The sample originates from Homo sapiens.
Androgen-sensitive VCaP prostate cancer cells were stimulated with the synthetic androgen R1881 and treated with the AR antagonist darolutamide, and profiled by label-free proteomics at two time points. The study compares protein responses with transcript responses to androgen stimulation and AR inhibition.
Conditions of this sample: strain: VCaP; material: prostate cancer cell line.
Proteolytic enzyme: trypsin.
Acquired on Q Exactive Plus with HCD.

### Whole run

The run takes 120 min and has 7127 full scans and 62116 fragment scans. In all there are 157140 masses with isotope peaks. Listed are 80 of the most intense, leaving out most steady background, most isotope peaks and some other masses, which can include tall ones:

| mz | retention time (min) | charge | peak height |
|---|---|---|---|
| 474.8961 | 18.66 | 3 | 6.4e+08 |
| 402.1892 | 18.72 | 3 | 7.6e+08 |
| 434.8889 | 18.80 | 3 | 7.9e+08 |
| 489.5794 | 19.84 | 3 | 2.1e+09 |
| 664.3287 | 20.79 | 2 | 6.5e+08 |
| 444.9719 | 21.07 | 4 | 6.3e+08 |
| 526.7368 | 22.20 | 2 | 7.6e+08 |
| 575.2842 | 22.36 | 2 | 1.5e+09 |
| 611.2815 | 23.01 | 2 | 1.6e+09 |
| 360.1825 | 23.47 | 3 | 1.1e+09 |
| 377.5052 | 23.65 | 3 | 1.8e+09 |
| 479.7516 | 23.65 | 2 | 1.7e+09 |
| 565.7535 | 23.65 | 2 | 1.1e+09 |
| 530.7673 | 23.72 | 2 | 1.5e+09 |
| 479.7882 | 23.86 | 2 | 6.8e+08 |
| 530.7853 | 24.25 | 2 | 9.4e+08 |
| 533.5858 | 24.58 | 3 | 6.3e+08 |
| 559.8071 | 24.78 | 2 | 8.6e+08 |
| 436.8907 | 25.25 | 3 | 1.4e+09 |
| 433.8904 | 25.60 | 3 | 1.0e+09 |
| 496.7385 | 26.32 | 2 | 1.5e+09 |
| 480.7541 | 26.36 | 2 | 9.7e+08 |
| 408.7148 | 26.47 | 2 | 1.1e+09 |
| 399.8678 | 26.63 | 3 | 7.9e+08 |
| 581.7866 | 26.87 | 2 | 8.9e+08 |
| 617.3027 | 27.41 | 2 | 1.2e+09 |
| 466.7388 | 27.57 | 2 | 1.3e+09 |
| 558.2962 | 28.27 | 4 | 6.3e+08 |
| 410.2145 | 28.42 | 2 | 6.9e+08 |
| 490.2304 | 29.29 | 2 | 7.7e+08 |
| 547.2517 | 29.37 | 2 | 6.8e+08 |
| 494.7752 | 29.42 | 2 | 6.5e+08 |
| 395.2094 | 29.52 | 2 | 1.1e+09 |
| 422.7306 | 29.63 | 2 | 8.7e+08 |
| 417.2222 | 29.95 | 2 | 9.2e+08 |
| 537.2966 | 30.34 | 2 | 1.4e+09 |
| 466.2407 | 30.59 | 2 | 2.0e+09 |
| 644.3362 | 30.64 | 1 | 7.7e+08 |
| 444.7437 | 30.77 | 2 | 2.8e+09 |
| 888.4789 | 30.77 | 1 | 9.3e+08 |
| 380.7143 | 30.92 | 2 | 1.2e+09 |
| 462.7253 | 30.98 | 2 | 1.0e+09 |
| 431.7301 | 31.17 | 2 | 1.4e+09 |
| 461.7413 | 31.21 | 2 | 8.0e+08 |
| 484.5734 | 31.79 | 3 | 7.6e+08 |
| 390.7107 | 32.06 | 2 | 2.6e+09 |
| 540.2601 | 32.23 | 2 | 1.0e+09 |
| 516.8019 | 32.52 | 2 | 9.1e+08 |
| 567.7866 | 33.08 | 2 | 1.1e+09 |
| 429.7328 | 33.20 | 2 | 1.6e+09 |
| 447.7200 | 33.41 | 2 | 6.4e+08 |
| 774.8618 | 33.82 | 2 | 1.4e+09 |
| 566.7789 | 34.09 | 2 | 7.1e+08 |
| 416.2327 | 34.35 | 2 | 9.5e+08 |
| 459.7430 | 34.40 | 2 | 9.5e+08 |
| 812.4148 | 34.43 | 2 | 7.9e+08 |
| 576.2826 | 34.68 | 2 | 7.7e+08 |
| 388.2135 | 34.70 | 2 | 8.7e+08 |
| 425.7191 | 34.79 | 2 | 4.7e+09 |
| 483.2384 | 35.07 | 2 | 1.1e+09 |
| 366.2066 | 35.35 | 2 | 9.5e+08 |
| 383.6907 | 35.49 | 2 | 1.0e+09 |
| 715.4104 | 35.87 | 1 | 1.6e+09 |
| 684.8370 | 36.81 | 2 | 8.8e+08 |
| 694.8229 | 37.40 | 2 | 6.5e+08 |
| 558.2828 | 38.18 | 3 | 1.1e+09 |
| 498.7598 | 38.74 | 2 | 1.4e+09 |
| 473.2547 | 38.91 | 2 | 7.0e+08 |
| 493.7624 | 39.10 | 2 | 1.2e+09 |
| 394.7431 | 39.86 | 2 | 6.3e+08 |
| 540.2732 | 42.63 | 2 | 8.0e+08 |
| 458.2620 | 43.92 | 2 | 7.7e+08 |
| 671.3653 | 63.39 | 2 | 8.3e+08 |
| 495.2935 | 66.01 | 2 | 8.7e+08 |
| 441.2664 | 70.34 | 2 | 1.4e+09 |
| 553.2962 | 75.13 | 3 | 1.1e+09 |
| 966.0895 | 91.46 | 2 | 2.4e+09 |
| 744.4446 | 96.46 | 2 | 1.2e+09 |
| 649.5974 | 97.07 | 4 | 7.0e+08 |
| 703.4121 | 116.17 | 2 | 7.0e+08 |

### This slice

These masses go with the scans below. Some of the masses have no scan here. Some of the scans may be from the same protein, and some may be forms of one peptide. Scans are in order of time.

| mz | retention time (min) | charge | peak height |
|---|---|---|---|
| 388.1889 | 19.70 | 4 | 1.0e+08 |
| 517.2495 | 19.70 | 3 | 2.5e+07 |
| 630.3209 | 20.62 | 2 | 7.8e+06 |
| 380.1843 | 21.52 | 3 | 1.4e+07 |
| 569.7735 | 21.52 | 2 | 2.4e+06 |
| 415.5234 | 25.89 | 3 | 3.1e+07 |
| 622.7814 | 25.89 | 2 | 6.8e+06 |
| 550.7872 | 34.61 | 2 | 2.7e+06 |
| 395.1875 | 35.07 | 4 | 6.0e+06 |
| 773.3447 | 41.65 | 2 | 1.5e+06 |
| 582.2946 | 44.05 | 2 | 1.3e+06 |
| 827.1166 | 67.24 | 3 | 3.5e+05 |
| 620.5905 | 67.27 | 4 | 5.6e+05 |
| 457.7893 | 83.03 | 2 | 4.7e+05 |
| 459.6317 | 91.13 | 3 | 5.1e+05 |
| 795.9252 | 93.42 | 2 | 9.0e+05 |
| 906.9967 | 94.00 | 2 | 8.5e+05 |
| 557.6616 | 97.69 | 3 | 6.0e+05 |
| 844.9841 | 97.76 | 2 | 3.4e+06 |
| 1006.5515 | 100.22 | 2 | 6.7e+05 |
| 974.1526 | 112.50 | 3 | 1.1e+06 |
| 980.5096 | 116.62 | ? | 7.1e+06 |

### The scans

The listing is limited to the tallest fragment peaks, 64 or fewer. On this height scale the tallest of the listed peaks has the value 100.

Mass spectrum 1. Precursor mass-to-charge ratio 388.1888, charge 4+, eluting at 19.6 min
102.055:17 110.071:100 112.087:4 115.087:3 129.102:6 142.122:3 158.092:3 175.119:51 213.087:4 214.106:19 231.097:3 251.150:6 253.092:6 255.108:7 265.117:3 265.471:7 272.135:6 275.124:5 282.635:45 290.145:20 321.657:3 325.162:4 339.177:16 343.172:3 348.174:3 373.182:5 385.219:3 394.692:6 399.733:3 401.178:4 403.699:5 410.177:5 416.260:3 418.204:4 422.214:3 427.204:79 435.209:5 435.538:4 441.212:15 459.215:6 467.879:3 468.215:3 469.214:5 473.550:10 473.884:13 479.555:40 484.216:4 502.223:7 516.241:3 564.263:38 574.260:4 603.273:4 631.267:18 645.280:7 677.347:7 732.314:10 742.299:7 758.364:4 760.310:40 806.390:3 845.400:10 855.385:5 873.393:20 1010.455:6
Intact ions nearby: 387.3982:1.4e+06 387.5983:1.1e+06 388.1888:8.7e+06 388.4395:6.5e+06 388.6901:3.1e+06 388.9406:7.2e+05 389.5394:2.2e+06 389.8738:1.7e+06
Possible identities:
  LDRETEELHHDR | 0.99
Protein: Endothelial differentiation-related factor 1 (EDF1, O60869)
Fragment matches:
110.071: imm. H
427.204: y3
175.119: y1
282.635: y4 2+
479.555: y11 3+
564.263: y4
290.145: y2
873.393: b7
214.106: y3 2+
102.055: imm. E
339.177: y5 2+
441.212: y10 3+
845.400: a7
502.223: internal DRET
677.347: y5
251.150: internal LH
253.092: internal HD
459.215: b11 3+
272.135: y2-H2O
394.692: y6-H2O 2+
410.177: y3-NH3
855.385: b7-H2O
275.124: internal HH
403.699: y6 2+
401.178: internal DRE
112.087: imm. R-NH3
574.260: y9-H2O 2+
213.087: internal ET-H2O
158.092: y1-NH3
516.241: internal RETE
468.215: y7 2+
231.097: internal ET
806.390: y6
385.219: b3

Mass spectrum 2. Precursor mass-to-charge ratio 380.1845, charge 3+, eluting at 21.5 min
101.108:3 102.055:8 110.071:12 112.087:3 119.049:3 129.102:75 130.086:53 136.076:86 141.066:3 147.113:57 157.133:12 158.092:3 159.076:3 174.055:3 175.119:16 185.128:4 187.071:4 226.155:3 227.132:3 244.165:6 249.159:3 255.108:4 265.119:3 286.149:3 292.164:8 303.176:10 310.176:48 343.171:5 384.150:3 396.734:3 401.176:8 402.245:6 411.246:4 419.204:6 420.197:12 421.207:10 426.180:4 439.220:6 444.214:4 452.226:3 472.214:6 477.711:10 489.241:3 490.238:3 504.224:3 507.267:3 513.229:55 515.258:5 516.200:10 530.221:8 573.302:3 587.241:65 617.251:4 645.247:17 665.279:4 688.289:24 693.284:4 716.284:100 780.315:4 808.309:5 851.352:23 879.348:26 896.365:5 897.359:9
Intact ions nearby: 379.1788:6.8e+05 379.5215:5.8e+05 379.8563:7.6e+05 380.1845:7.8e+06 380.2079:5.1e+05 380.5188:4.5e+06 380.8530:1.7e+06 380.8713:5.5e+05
Possible identities:
  IADREDEYK | 0.99
Protein: Splicing factor 3B subunit 1 (SF3B1, O75533)
Fragment matches:
136.076: imm. Y
129.102: y1-H2O
147.113: y1
513.229: y8 2+
130.086: y1-NH3
310.176: y2
420.197: y6 2+
157.133: a2
421.207: y3-H2O
477.711: y7 2+
516.200: internal DRED
530.221: internal REDE
102.055: imm. E
401.176: internal DRE
292.164: y2-H2O
472.214: internal ADRE
439.220: y3
343.171: internal ADR
185.128: b2
665.279: y5-H2O
504.224: y8-H2O 2+
112.087: imm. R-NH3
101.108: imm. K

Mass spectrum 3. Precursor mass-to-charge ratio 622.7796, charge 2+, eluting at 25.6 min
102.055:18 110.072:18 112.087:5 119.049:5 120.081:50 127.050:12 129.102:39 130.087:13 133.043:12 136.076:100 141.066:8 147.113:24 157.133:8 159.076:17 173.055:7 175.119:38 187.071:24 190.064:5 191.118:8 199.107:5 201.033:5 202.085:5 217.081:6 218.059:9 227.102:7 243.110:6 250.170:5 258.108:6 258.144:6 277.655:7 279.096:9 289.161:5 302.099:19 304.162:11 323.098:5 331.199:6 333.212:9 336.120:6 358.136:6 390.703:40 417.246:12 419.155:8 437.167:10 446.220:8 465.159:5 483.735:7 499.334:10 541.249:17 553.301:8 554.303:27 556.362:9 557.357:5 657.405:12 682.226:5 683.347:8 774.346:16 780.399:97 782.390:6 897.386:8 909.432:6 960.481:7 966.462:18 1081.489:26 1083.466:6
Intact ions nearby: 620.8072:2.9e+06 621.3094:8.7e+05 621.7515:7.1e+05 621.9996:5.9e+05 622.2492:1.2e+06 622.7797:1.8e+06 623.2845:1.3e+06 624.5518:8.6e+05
Possible identities:
  YN(+0.98)GEPEHIER | 0.99
Protein: Delta(14)-sterol reductase LBR (LBR, Q14739)
Fragment matches:
136.076: imm. Y
780.399: y6
390.703: y6 2+
175.119: y1
554.303: y4
1081.489: y9
187.071: internal GE
302.099: internal N(+0.98)GE
110.072: imm. H
966.462: y8
102.055: imm. E
541.249: y9 2+
159.076: internal GE-CO
417.246: y3
304.162: y2
437.167: a4
279.096: b2
446.220: y7-H2O 2+
683.347: y5
173.055: internal N(+0.98)G
227.102: internal EP
483.735: y8 2+
336.120: b3
199.107: internal EP-CO
465.159: b4
112.087: imm. R-NH3

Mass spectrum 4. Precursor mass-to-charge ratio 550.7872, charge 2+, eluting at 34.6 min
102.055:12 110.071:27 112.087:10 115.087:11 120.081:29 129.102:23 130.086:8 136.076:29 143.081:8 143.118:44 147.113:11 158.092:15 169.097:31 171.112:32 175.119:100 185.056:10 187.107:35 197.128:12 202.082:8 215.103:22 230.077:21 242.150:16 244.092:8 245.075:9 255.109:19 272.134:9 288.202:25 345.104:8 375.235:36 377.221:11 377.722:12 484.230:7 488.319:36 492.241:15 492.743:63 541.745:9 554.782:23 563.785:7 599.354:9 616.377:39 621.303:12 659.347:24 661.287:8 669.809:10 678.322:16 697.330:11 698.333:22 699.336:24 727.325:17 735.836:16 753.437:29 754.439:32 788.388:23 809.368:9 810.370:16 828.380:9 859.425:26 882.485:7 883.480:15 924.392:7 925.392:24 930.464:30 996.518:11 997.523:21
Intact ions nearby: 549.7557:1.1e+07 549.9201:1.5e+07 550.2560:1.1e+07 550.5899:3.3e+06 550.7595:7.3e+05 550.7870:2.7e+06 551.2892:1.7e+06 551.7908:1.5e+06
Possible identities:
  GLAAENQELR | 0.99
Protein: CREB/ATF bZIP transcription factor (CREBZF, Q9NS37)
Fragment matches:
175.119: y1
143.118: a2
171.112: b2
930.464: y8
859.425: y7
288.202: y2
659.347: y5
788.388: y6
242.150: b3
158.092: y1-NH3
102.055: imm. E
112.087: imm. R-NH3

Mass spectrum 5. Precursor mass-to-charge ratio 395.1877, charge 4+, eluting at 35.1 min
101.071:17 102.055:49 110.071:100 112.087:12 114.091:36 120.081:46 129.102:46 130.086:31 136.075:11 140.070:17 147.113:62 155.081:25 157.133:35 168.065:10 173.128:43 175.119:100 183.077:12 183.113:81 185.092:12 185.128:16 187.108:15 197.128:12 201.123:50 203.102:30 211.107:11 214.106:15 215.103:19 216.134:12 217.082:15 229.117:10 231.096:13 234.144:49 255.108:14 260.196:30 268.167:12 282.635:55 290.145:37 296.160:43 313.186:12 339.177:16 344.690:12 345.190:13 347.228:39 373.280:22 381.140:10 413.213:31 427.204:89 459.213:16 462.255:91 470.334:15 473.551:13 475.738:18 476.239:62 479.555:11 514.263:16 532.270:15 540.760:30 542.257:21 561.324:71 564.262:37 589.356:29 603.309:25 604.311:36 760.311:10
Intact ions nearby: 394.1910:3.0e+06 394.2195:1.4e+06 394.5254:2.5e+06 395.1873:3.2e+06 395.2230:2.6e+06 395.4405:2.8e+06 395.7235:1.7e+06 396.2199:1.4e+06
Compared with scan 1, this peptide measures about 28.00 Da heavier. Shared peaks include scan 1's y1, y2, y3, y3 2+, y4, y4 2+, y5 2+ and y11 3+. Moved by the same mass: that scan's b3 to 413.213.
Possible identities:
  (+27.99)-LDRETEELHHDR | 0.80
Protein: Endothelial differentiation-related factor 1 (EDF1, O60869), if the peptide is right
Fragment matches:
175.119: y1
110.071: imm. H
427.204: y3
282.635: y4 2+
102.055: imm. E
290.145: y2
564.262: y4
114.091: a1
413.213: b3
542.257: b4
459.213: y7-H2O 2+
514.263: a4
339.177: y5 2+
214.106: y3 2+
112.087: imm. R-NH3
479.555: y11 3+
229.117: a2

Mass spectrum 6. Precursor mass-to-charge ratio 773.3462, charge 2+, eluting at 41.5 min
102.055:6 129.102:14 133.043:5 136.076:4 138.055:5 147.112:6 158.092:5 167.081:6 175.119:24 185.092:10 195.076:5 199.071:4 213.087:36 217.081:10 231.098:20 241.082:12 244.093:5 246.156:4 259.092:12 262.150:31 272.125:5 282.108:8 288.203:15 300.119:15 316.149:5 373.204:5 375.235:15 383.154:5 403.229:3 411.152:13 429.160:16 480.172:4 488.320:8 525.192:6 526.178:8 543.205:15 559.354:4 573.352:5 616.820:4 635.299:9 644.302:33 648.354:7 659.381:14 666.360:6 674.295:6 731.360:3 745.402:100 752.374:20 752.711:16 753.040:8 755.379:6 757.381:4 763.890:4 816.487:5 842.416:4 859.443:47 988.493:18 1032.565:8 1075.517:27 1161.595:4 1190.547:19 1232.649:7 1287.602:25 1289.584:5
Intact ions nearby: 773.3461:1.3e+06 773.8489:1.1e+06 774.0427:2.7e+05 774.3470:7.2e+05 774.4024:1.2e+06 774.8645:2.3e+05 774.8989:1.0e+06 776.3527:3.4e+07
Possible identities:
  EEPDSENPC(+57.02)LISR | 0.99
Protein: E3 ubiquitin-protein ligase UBR1 (UBR1, Q8IWV7)
Fragment matches:
745.402: y6
859.443: y7
213.087: internal PD
644.302: y11 2+
262.150: y2
1075.517: y9
1287.602: y11
175.119: y1
231.098: a2
1190.547: y10
988.493: y8
429.160: internal EPDS
543.205: internal PDSEN
375.235: y3
300.119: internal PDS
241.082: b2-H2O
259.092: b2
217.081: internal SE
185.092: internal PD-CO
635.299: y11-H2O 2+
282.108: internal PDS-H2O
488.320: y4
648.354: y5
102.055: a1
373.204: y6 2+
158.092: y1-NH3
133.043: imm. C(cam)
244.093: internal EN
199.071: internal SE-H2O
842.416: y7-NH3

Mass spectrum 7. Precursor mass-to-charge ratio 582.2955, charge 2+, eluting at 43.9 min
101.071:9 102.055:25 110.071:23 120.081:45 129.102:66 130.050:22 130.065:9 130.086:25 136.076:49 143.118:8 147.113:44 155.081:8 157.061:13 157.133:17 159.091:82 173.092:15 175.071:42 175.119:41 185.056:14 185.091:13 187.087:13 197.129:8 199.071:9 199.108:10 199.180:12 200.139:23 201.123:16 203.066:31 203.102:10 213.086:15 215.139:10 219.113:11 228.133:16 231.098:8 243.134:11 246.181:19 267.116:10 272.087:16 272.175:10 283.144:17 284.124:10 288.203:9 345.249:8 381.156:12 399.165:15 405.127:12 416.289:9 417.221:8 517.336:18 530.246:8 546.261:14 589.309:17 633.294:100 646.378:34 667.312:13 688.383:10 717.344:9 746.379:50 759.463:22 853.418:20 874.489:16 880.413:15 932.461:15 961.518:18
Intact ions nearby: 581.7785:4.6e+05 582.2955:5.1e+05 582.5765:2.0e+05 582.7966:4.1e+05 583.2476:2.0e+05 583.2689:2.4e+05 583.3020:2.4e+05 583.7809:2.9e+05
Possible identities:
  DSSDIETAVVK | 0.99
Protein: Histone-lysine N-methyltransferase, H3 lysine-36 specific (NSD1, Q96L73)
Fragment matches:
129.102: y1-H2O
147.113: y1
175.071: a2
646.378: y6
203.066: b2
102.055: imm. E
130.086: y1-NH3
759.463: y7
246.181: y2
961.518: y9
517.336: y5
874.489: y8
272.087: b3-H2O
185.056: b2-H2O
405.127: b4
416.289: y4
345.249: y3

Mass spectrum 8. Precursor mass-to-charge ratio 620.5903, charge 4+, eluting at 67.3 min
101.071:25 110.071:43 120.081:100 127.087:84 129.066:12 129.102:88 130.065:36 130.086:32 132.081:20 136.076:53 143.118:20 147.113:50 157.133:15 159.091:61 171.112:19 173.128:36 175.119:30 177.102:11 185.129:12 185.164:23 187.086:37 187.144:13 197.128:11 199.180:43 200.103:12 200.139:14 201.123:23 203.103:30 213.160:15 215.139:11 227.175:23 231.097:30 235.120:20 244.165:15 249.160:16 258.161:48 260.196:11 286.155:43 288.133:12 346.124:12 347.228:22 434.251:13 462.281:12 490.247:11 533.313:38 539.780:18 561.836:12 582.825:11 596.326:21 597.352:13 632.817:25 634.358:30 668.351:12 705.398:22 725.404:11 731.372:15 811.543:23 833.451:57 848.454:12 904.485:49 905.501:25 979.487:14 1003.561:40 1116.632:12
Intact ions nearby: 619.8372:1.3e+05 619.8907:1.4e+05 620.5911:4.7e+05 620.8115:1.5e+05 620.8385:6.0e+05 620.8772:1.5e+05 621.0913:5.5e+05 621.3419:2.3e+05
Possible identities:
  VWTEDSIAKPHVIVAGAATWSIK | 0.99
Protein: N-acetylneuraminate (7)9-O-acetyltransferase (CASD1, Q96PB1)
Fragment matches:
129.102: y1-H2O
159.091: imm. W
833.451: y8
147.113: y1
904.485: y9
258.161: a2
110.071: imm. H
286.155: b2
1003.561: y10
533.313: y4
130.086: y1-NH3
634.358: y5
632.817: b11 2+
347.228: y3
705.398: y6
434.251: internal AKPH
346.124: internal TED
200.103: internal AGA
1116.632: y11
462.281: internal KPHV
725.404: y14 2+
260.196: y2

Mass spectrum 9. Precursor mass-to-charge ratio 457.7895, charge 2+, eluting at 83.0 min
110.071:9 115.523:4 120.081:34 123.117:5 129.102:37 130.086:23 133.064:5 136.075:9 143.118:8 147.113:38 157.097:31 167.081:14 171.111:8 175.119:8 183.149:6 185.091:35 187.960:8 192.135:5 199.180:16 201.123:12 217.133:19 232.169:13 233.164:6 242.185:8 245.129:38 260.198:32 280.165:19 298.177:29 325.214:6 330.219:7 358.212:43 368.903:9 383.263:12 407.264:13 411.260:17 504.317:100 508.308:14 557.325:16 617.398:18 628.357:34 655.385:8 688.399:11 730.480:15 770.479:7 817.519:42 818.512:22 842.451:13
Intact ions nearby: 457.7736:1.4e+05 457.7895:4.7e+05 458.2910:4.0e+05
Possible identities:
  PSLLPFLK | 0.95
Protein: Splicing factor 3B subunit 1 (SF3B1, O75533) (or a close relative)
Fragment matches:
504.317: y4
358.212: internal LPF
817.519: y7
147.113: y1
245.129: internal PF
129.102: y1-H2O
185.091: b2
120.081: imm. F
260.198: y2
157.097: a2
298.177: b3
130.086: y1-NH3
217.133: internal PF-CO
280.165: b3-H2O
617.398: y5
411.260: b4
730.480: y6
167.081: b2-H2O
508.308: b5
407.264: y3
383.263: a4
201.123: internal SL
242.185: y2-H2O
655.385: b6

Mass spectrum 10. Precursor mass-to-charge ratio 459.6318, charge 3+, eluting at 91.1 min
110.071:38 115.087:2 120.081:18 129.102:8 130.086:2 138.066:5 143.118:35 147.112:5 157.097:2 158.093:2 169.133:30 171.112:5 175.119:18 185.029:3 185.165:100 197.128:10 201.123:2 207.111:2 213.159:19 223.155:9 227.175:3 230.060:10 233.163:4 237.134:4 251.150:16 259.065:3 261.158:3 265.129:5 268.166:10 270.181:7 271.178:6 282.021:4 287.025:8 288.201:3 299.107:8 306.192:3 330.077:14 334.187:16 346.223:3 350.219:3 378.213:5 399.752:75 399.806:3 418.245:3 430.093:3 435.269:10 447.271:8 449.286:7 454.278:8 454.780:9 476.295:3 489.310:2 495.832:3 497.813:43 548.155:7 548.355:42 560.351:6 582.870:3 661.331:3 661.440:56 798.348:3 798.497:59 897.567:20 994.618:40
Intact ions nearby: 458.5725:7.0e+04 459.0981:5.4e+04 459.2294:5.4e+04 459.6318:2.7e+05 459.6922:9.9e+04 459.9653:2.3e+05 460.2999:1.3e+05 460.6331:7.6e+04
Possible identities:
  LVGLPVHLLFLR | 0.99
Protein: Uncharacterized protein C6orf136 (C6orf136, Q5SQH8)
Fragment matches:
185.165: a2
399.752: y6 2+
798.497: y6
661.440: y5
497.813: y8 2+
548.355: y4
994.618: y8
110.071: imm. H
143.118: internal GL-CO
169.133: internal PV-CO
897.567: y7
213.159: b2
175.119: y1
120.081: imm. F
334.187: internal PVH
251.150: internal HL
435.269: y3
268.166: internal GLP
197.128: internal PV
223.155: internal HL-CO
447.271: internal LPVH
129.102: internal VG-CO
449.286: y7 2+
270.181: b3
560.351: internal PVHLL
271.178: y2-NH3
171.112: internal GL
237.134: internal VH
233.163: internal LF-CO
418.245: y3-NH3
261.158: internal LF
582.870: y10 2+
227.175: internal LL
288.201: y2
350.219: internal VHL
157.097: internal VG
158.093: y1-NH3

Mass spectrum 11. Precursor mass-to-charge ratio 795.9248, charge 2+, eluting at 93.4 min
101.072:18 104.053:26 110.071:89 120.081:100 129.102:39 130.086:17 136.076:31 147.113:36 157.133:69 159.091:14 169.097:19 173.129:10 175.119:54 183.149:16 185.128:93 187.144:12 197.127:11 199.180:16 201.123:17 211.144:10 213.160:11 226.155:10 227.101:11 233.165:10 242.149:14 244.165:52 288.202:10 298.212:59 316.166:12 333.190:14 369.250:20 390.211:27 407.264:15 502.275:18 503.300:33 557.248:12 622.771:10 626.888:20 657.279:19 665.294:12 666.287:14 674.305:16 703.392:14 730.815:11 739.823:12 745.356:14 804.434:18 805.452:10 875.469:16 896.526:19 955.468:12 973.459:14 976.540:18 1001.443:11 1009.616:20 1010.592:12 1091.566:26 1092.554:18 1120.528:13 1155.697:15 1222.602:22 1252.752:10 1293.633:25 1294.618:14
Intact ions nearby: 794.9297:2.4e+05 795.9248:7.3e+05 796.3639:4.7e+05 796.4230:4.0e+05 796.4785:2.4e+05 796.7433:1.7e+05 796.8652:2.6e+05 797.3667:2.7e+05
Possible identities:
  AIIAMDTAGMILGWK | 0.99
Protein: Presenilin-associated rhomboid-like protein, mitochondrial (PARL, Q9H300)
Fragment matches:
185.128: b2
157.133: a2
298.212: b3
129.102: y1-H2O
147.113: y1
503.300: y4
390.211: y3
104.053: imm. M
1091.566: y10
1293.633: y12
1222.602: y11
369.250: b4
976.540: y9
804.434: y7
130.086: y1-NH3
875.469: y8
159.091: imm. W
333.190: y2
316.166: y2-NH3

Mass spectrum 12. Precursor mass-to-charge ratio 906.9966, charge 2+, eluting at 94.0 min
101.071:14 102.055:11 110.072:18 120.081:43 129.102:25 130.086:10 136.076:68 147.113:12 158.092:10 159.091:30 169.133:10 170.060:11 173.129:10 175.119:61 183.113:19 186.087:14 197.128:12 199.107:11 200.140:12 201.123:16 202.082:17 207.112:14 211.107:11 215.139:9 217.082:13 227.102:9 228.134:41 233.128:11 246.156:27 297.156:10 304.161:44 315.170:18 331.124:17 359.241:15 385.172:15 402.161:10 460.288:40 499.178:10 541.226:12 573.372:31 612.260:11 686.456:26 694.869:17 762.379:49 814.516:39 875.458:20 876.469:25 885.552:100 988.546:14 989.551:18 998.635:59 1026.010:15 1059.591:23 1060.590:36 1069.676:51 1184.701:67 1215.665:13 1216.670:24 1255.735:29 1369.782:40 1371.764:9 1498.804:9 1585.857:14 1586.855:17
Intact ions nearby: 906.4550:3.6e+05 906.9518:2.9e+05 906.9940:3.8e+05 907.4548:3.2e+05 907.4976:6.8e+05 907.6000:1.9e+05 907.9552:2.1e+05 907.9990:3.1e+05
Possible identities:
  INSENADALAQLLTLAR | 0.99
Protein: E3 ubiquitin-protein ligase UBR1 (UBR1, Q8IWV7)
Fragment matches:
885.552: y8
1184.701: y11
175.119: y1
998.635: y9
1069.676: y10
228.134: b2
1369.782: y13
460.288: y4
814.516: y7
573.372: y5
1255.735: y12
246.156: y2
686.456: y6
315.170: b3
331.124: internal NSE
202.082: internal NS
1586.855: y15 isotope
359.241: y3
101.071: imm. Q
1585.857: y15
186.087: internal NA
217.082: internal SE
541.226: b5-NH3
197.128: internal LT-H2O
200.140: a2
211.107: b2-NH3
612.260: b6-NH3
102.055: imm. E
402.161: internal SENA
158.092: y1-NH3
297.156: b3-H2O
215.139: internal LT

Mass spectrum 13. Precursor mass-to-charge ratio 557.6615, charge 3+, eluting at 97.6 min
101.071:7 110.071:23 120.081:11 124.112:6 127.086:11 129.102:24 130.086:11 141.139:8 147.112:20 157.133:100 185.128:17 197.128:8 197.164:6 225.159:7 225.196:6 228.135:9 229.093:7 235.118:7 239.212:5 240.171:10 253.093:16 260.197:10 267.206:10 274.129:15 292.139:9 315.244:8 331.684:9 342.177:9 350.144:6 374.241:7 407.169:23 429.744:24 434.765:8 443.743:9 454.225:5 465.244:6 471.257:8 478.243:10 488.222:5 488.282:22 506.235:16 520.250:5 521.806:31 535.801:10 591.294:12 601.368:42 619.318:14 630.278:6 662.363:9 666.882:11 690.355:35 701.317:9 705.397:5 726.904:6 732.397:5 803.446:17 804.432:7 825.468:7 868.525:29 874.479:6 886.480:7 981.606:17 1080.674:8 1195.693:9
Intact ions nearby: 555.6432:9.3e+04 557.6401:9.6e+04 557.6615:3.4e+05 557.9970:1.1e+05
Possible identities:
  AIGPHDVLAT(-18.01)LLNNLK | 0.85
Protein: Splicing factor 3B subunit 1 (SF3B1, O75533)
Fragment matches:
157.133: a2
601.368: y5
690.355: b7
868.525: y8
129.102: y1-H2O
407.169: internal GPHD
110.071: imm. H
488.282: y4
147.112: y1
185.128: b2
981.606: y9
803.446: b8
253.093: internal HD
591.294: b6
666.882: y12 2+
130.086: y1-NH3
260.197: y2
535.801: b11 2+
292.139: internal GPH
228.135: internal LN
1195.693: y11
662.363: a7
342.177: internal LNN
197.128: internal T(-18.01)L
471.257: y4-NH3
434.765: y8 2+
1080.674: y10
374.241: y3
235.118: internal PH
229.093: internal NN
350.144: internal PHD
465.244: internal HDVL
874.479: b9

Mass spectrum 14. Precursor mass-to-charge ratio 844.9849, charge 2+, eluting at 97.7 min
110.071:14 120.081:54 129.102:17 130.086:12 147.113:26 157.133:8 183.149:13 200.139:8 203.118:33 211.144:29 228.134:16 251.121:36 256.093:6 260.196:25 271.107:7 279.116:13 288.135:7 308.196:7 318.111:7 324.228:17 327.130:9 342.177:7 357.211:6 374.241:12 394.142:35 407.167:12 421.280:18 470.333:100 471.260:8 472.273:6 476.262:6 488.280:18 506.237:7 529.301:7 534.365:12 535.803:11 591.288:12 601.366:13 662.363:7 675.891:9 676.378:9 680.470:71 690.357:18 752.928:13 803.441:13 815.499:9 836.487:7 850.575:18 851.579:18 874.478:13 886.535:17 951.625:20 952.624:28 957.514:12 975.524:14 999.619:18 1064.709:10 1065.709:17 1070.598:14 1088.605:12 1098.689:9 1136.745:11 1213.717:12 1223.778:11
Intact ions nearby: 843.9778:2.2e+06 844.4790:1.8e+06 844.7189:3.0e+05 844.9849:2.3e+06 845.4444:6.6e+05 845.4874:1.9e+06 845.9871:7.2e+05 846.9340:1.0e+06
Against scan 13, the neutral mass is about 17.99 Da heavier. Shared peaks include scan 13's b7, b8, b9, y1, y2, y3, y4 and y5. Moved by the same mass, divided by the ion's charge: that scan's y8 to 886.535, y9 to 999.619, y10 to 1098.689, y12 2+ to 675.891.
Possible identities:
  AIGPHDVLATLLNNLK | 0.90
Protein: Splicing factor 3B subunit 1 (SF3B1, O75533)
Fragment matches:
147.113: y1
260.196: y2
999.619: y9
690.357: b7
488.280: y4
129.102: y1-H2O
886.535: y8
110.071: imm. H
975.524: b10
1070.598: b11-H2O
803.441: b8
752.928: y14 2+
601.366: y5
874.478: b9
407.167: internal GPHD
1088.605: b11
130.086: y1-NH3
957.514: b10-H2O
591.288: b6
374.241: y3
1213.717: y11
535.803: b11-H2O 2+
675.891: y12 2+
815.499: y7
1098.689: y10
157.133: a2
471.260: y4-NH3
662.363: a7
342.177: internal LNN
476.262: b5
357.211: y3-NH3

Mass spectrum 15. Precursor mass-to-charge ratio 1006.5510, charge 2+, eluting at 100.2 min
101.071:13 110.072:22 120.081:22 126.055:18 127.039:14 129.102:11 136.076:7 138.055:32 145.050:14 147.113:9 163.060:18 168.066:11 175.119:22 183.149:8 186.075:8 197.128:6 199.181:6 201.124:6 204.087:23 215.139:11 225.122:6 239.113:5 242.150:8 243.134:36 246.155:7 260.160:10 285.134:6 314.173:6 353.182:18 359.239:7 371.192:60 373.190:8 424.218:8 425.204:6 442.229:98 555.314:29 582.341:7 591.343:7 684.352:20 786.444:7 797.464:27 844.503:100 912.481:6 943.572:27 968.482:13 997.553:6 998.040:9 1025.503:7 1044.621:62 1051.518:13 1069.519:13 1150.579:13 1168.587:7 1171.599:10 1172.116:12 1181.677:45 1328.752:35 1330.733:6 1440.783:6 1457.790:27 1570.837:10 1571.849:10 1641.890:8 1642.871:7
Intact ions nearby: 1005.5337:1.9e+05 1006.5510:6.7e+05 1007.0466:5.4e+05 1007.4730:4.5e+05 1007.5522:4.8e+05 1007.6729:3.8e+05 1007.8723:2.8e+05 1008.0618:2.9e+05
Possible identities:
  (+27.99)-TLQALEFHTVPFQLLAR | 0.80
Protein: Galectin-3-binding protein (LGALS3BP, Q08380), if the peptide is right
Fragment matches:
844.503: y7
442.229: b4
1044.621: y9
371.192: b3
1181.677: y10
243.134: b2
1328.752: y11
555.314: b5
1457.790: y12
943.572: y8
120.081: imm. F
175.119: y1
110.072: imm. H
684.352: b6
353.182: b3-H2O
1150.579: b10-H2O
1051.518: b9-H2O
968.482: b8
101.071: imm. Q
215.139: a2
998.040: precursor-NH3 2+
242.150: internal LQ
424.218: b4-H2O
359.239: y3
246.155: y2
582.341: y10-H2O 2+
591.343: y10 2+
197.128: internal VP
314.173: internal ALE
997.553: precursor-H2O 2+
425.204: b4-NH3
201.124: internal TV
285.134: internal FH
225.122: b2-H2O
239.113: internal HT

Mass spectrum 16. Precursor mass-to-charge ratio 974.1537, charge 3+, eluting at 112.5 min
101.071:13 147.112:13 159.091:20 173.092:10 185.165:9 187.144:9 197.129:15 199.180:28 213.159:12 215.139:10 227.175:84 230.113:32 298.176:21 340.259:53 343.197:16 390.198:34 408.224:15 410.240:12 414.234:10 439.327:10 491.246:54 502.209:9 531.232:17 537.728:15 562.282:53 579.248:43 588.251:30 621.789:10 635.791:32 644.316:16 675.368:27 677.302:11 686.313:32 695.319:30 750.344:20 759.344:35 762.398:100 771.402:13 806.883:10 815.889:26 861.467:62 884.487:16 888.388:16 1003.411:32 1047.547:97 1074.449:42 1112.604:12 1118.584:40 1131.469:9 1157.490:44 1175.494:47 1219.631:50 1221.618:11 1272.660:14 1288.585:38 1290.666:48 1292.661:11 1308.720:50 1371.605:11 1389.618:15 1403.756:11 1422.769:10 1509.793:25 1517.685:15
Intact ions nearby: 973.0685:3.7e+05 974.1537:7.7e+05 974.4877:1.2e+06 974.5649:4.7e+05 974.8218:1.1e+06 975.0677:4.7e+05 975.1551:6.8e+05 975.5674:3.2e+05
Possible identities:
  RMQDLDEDATLTQLATAWVSLATGGEK | 0.99
Protein: Coatomer subunit epsilon (COPE, O14579)
Fragment matches:
762.398: y8
1047.547: y10
861.467: y9
491.246: y5
562.282: y6
1219.631: y12
1290.666: y13
1175.494: b10
1157.490: b10-H2O
579.248: b10-H2O 2+
1074.449: b9
1118.584: y11
1288.585: b11
759.344: b6
390.198: y4
230.113: internal TQ
686.313: b12-H2O 2+
1003.411: b8
635.791: b11-H2O 2+
588.251: b10 2+
695.319: b12 2+
675.368: y7
815.889: b14 2+
159.091: imm. W
750.344: b13-H2O 2+
531.232: b4
343.197: internal LTQ
888.388: b7
644.316: b5
537.728: b9 2+
1517.685: b13
197.129: internal TL-H2O
1389.618: b12
1272.660: y13-H2O
101.071: imm. Q
147.112: y1
1371.605: b12-H2O
1403.756: y14
215.139: internal TL
806.883: b14-H2O 2+
414.234: internal TQLA
173.092: internal AT
187.144: internal TL-CO
502.209: b8 2+

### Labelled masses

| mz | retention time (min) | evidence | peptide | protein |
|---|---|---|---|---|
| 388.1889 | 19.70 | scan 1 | LDRETEELHHDR | EDF1 |
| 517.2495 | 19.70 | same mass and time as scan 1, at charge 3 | LDRETEELHHDR | EDF1 |
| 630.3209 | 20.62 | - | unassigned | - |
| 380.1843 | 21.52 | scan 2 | IADREDEYK | SF3B1 |
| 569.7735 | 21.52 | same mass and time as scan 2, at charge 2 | IADREDEYK | SF3B1 |
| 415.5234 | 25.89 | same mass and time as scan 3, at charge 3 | YN(+0.98)GEPEHIER | LBR |
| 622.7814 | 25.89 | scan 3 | YN(+0.98)GEPEHIER | LBR |
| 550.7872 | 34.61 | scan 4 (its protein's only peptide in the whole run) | GLAAENQELR | CREBZF (rests on one peptide) |
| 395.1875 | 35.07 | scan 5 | (+27.99)-LDRETEELHHDR (uncertain) | EDF1, if the peptide is right |
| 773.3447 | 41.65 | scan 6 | EEPDSENPC(+57.02)LISR | UBR1 |
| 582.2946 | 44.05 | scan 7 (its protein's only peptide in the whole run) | DSSDIETAVVK | NSD1 (rests on one peptide) |
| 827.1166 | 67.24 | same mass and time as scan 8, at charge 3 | VWTEDSIAKPHVIVAGAATWSIK | CASD1 |
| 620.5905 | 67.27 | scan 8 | VWTEDSIAKPHVIVAGAATWSIK | CASD1 |
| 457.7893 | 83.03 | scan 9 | PSLLPFLK | SF3B1 (or a close relative) |
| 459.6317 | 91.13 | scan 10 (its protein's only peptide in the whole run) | LVGLPVHLLFLR | C6orf136 (rests on one peptide) |
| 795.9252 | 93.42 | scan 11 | AIIAMDTAGMILGWK | PARL |
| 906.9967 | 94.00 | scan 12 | INSENADALAQLLTLAR | UBR1 |
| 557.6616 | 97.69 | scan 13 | AIGPHDVLAT(-18.01)LLNNLK | SF3B1 |
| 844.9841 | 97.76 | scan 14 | AIGPHDVLATLLNNLK | SF3B1 |
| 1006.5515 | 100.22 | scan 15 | (+27.99)-TLQALEFHTVPFQLLAR (uncertain) | LGALS3BP, if the peptide is right |
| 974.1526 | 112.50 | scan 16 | RMQDLDEDATLTQLATAWVSLATGGEK | COPE |
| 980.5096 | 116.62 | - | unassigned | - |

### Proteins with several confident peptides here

- Scans 2, 9, 13 and 14: 3 peptides of Splicing factor 3B subunit 1 (SF3B1, O75533). These scans cover residues 112-120, 642-649 and 1087-1102 of its 1304 residues. 1 of the peptides could also come from a close relative.
- Scans 6 and 12: 2 peptides of E3 ubiquitin-protein ligase UBR1 (UBR1, Q8IWV7). These scans cover residues 342-354 and 1218-1234 of its 1749 residues.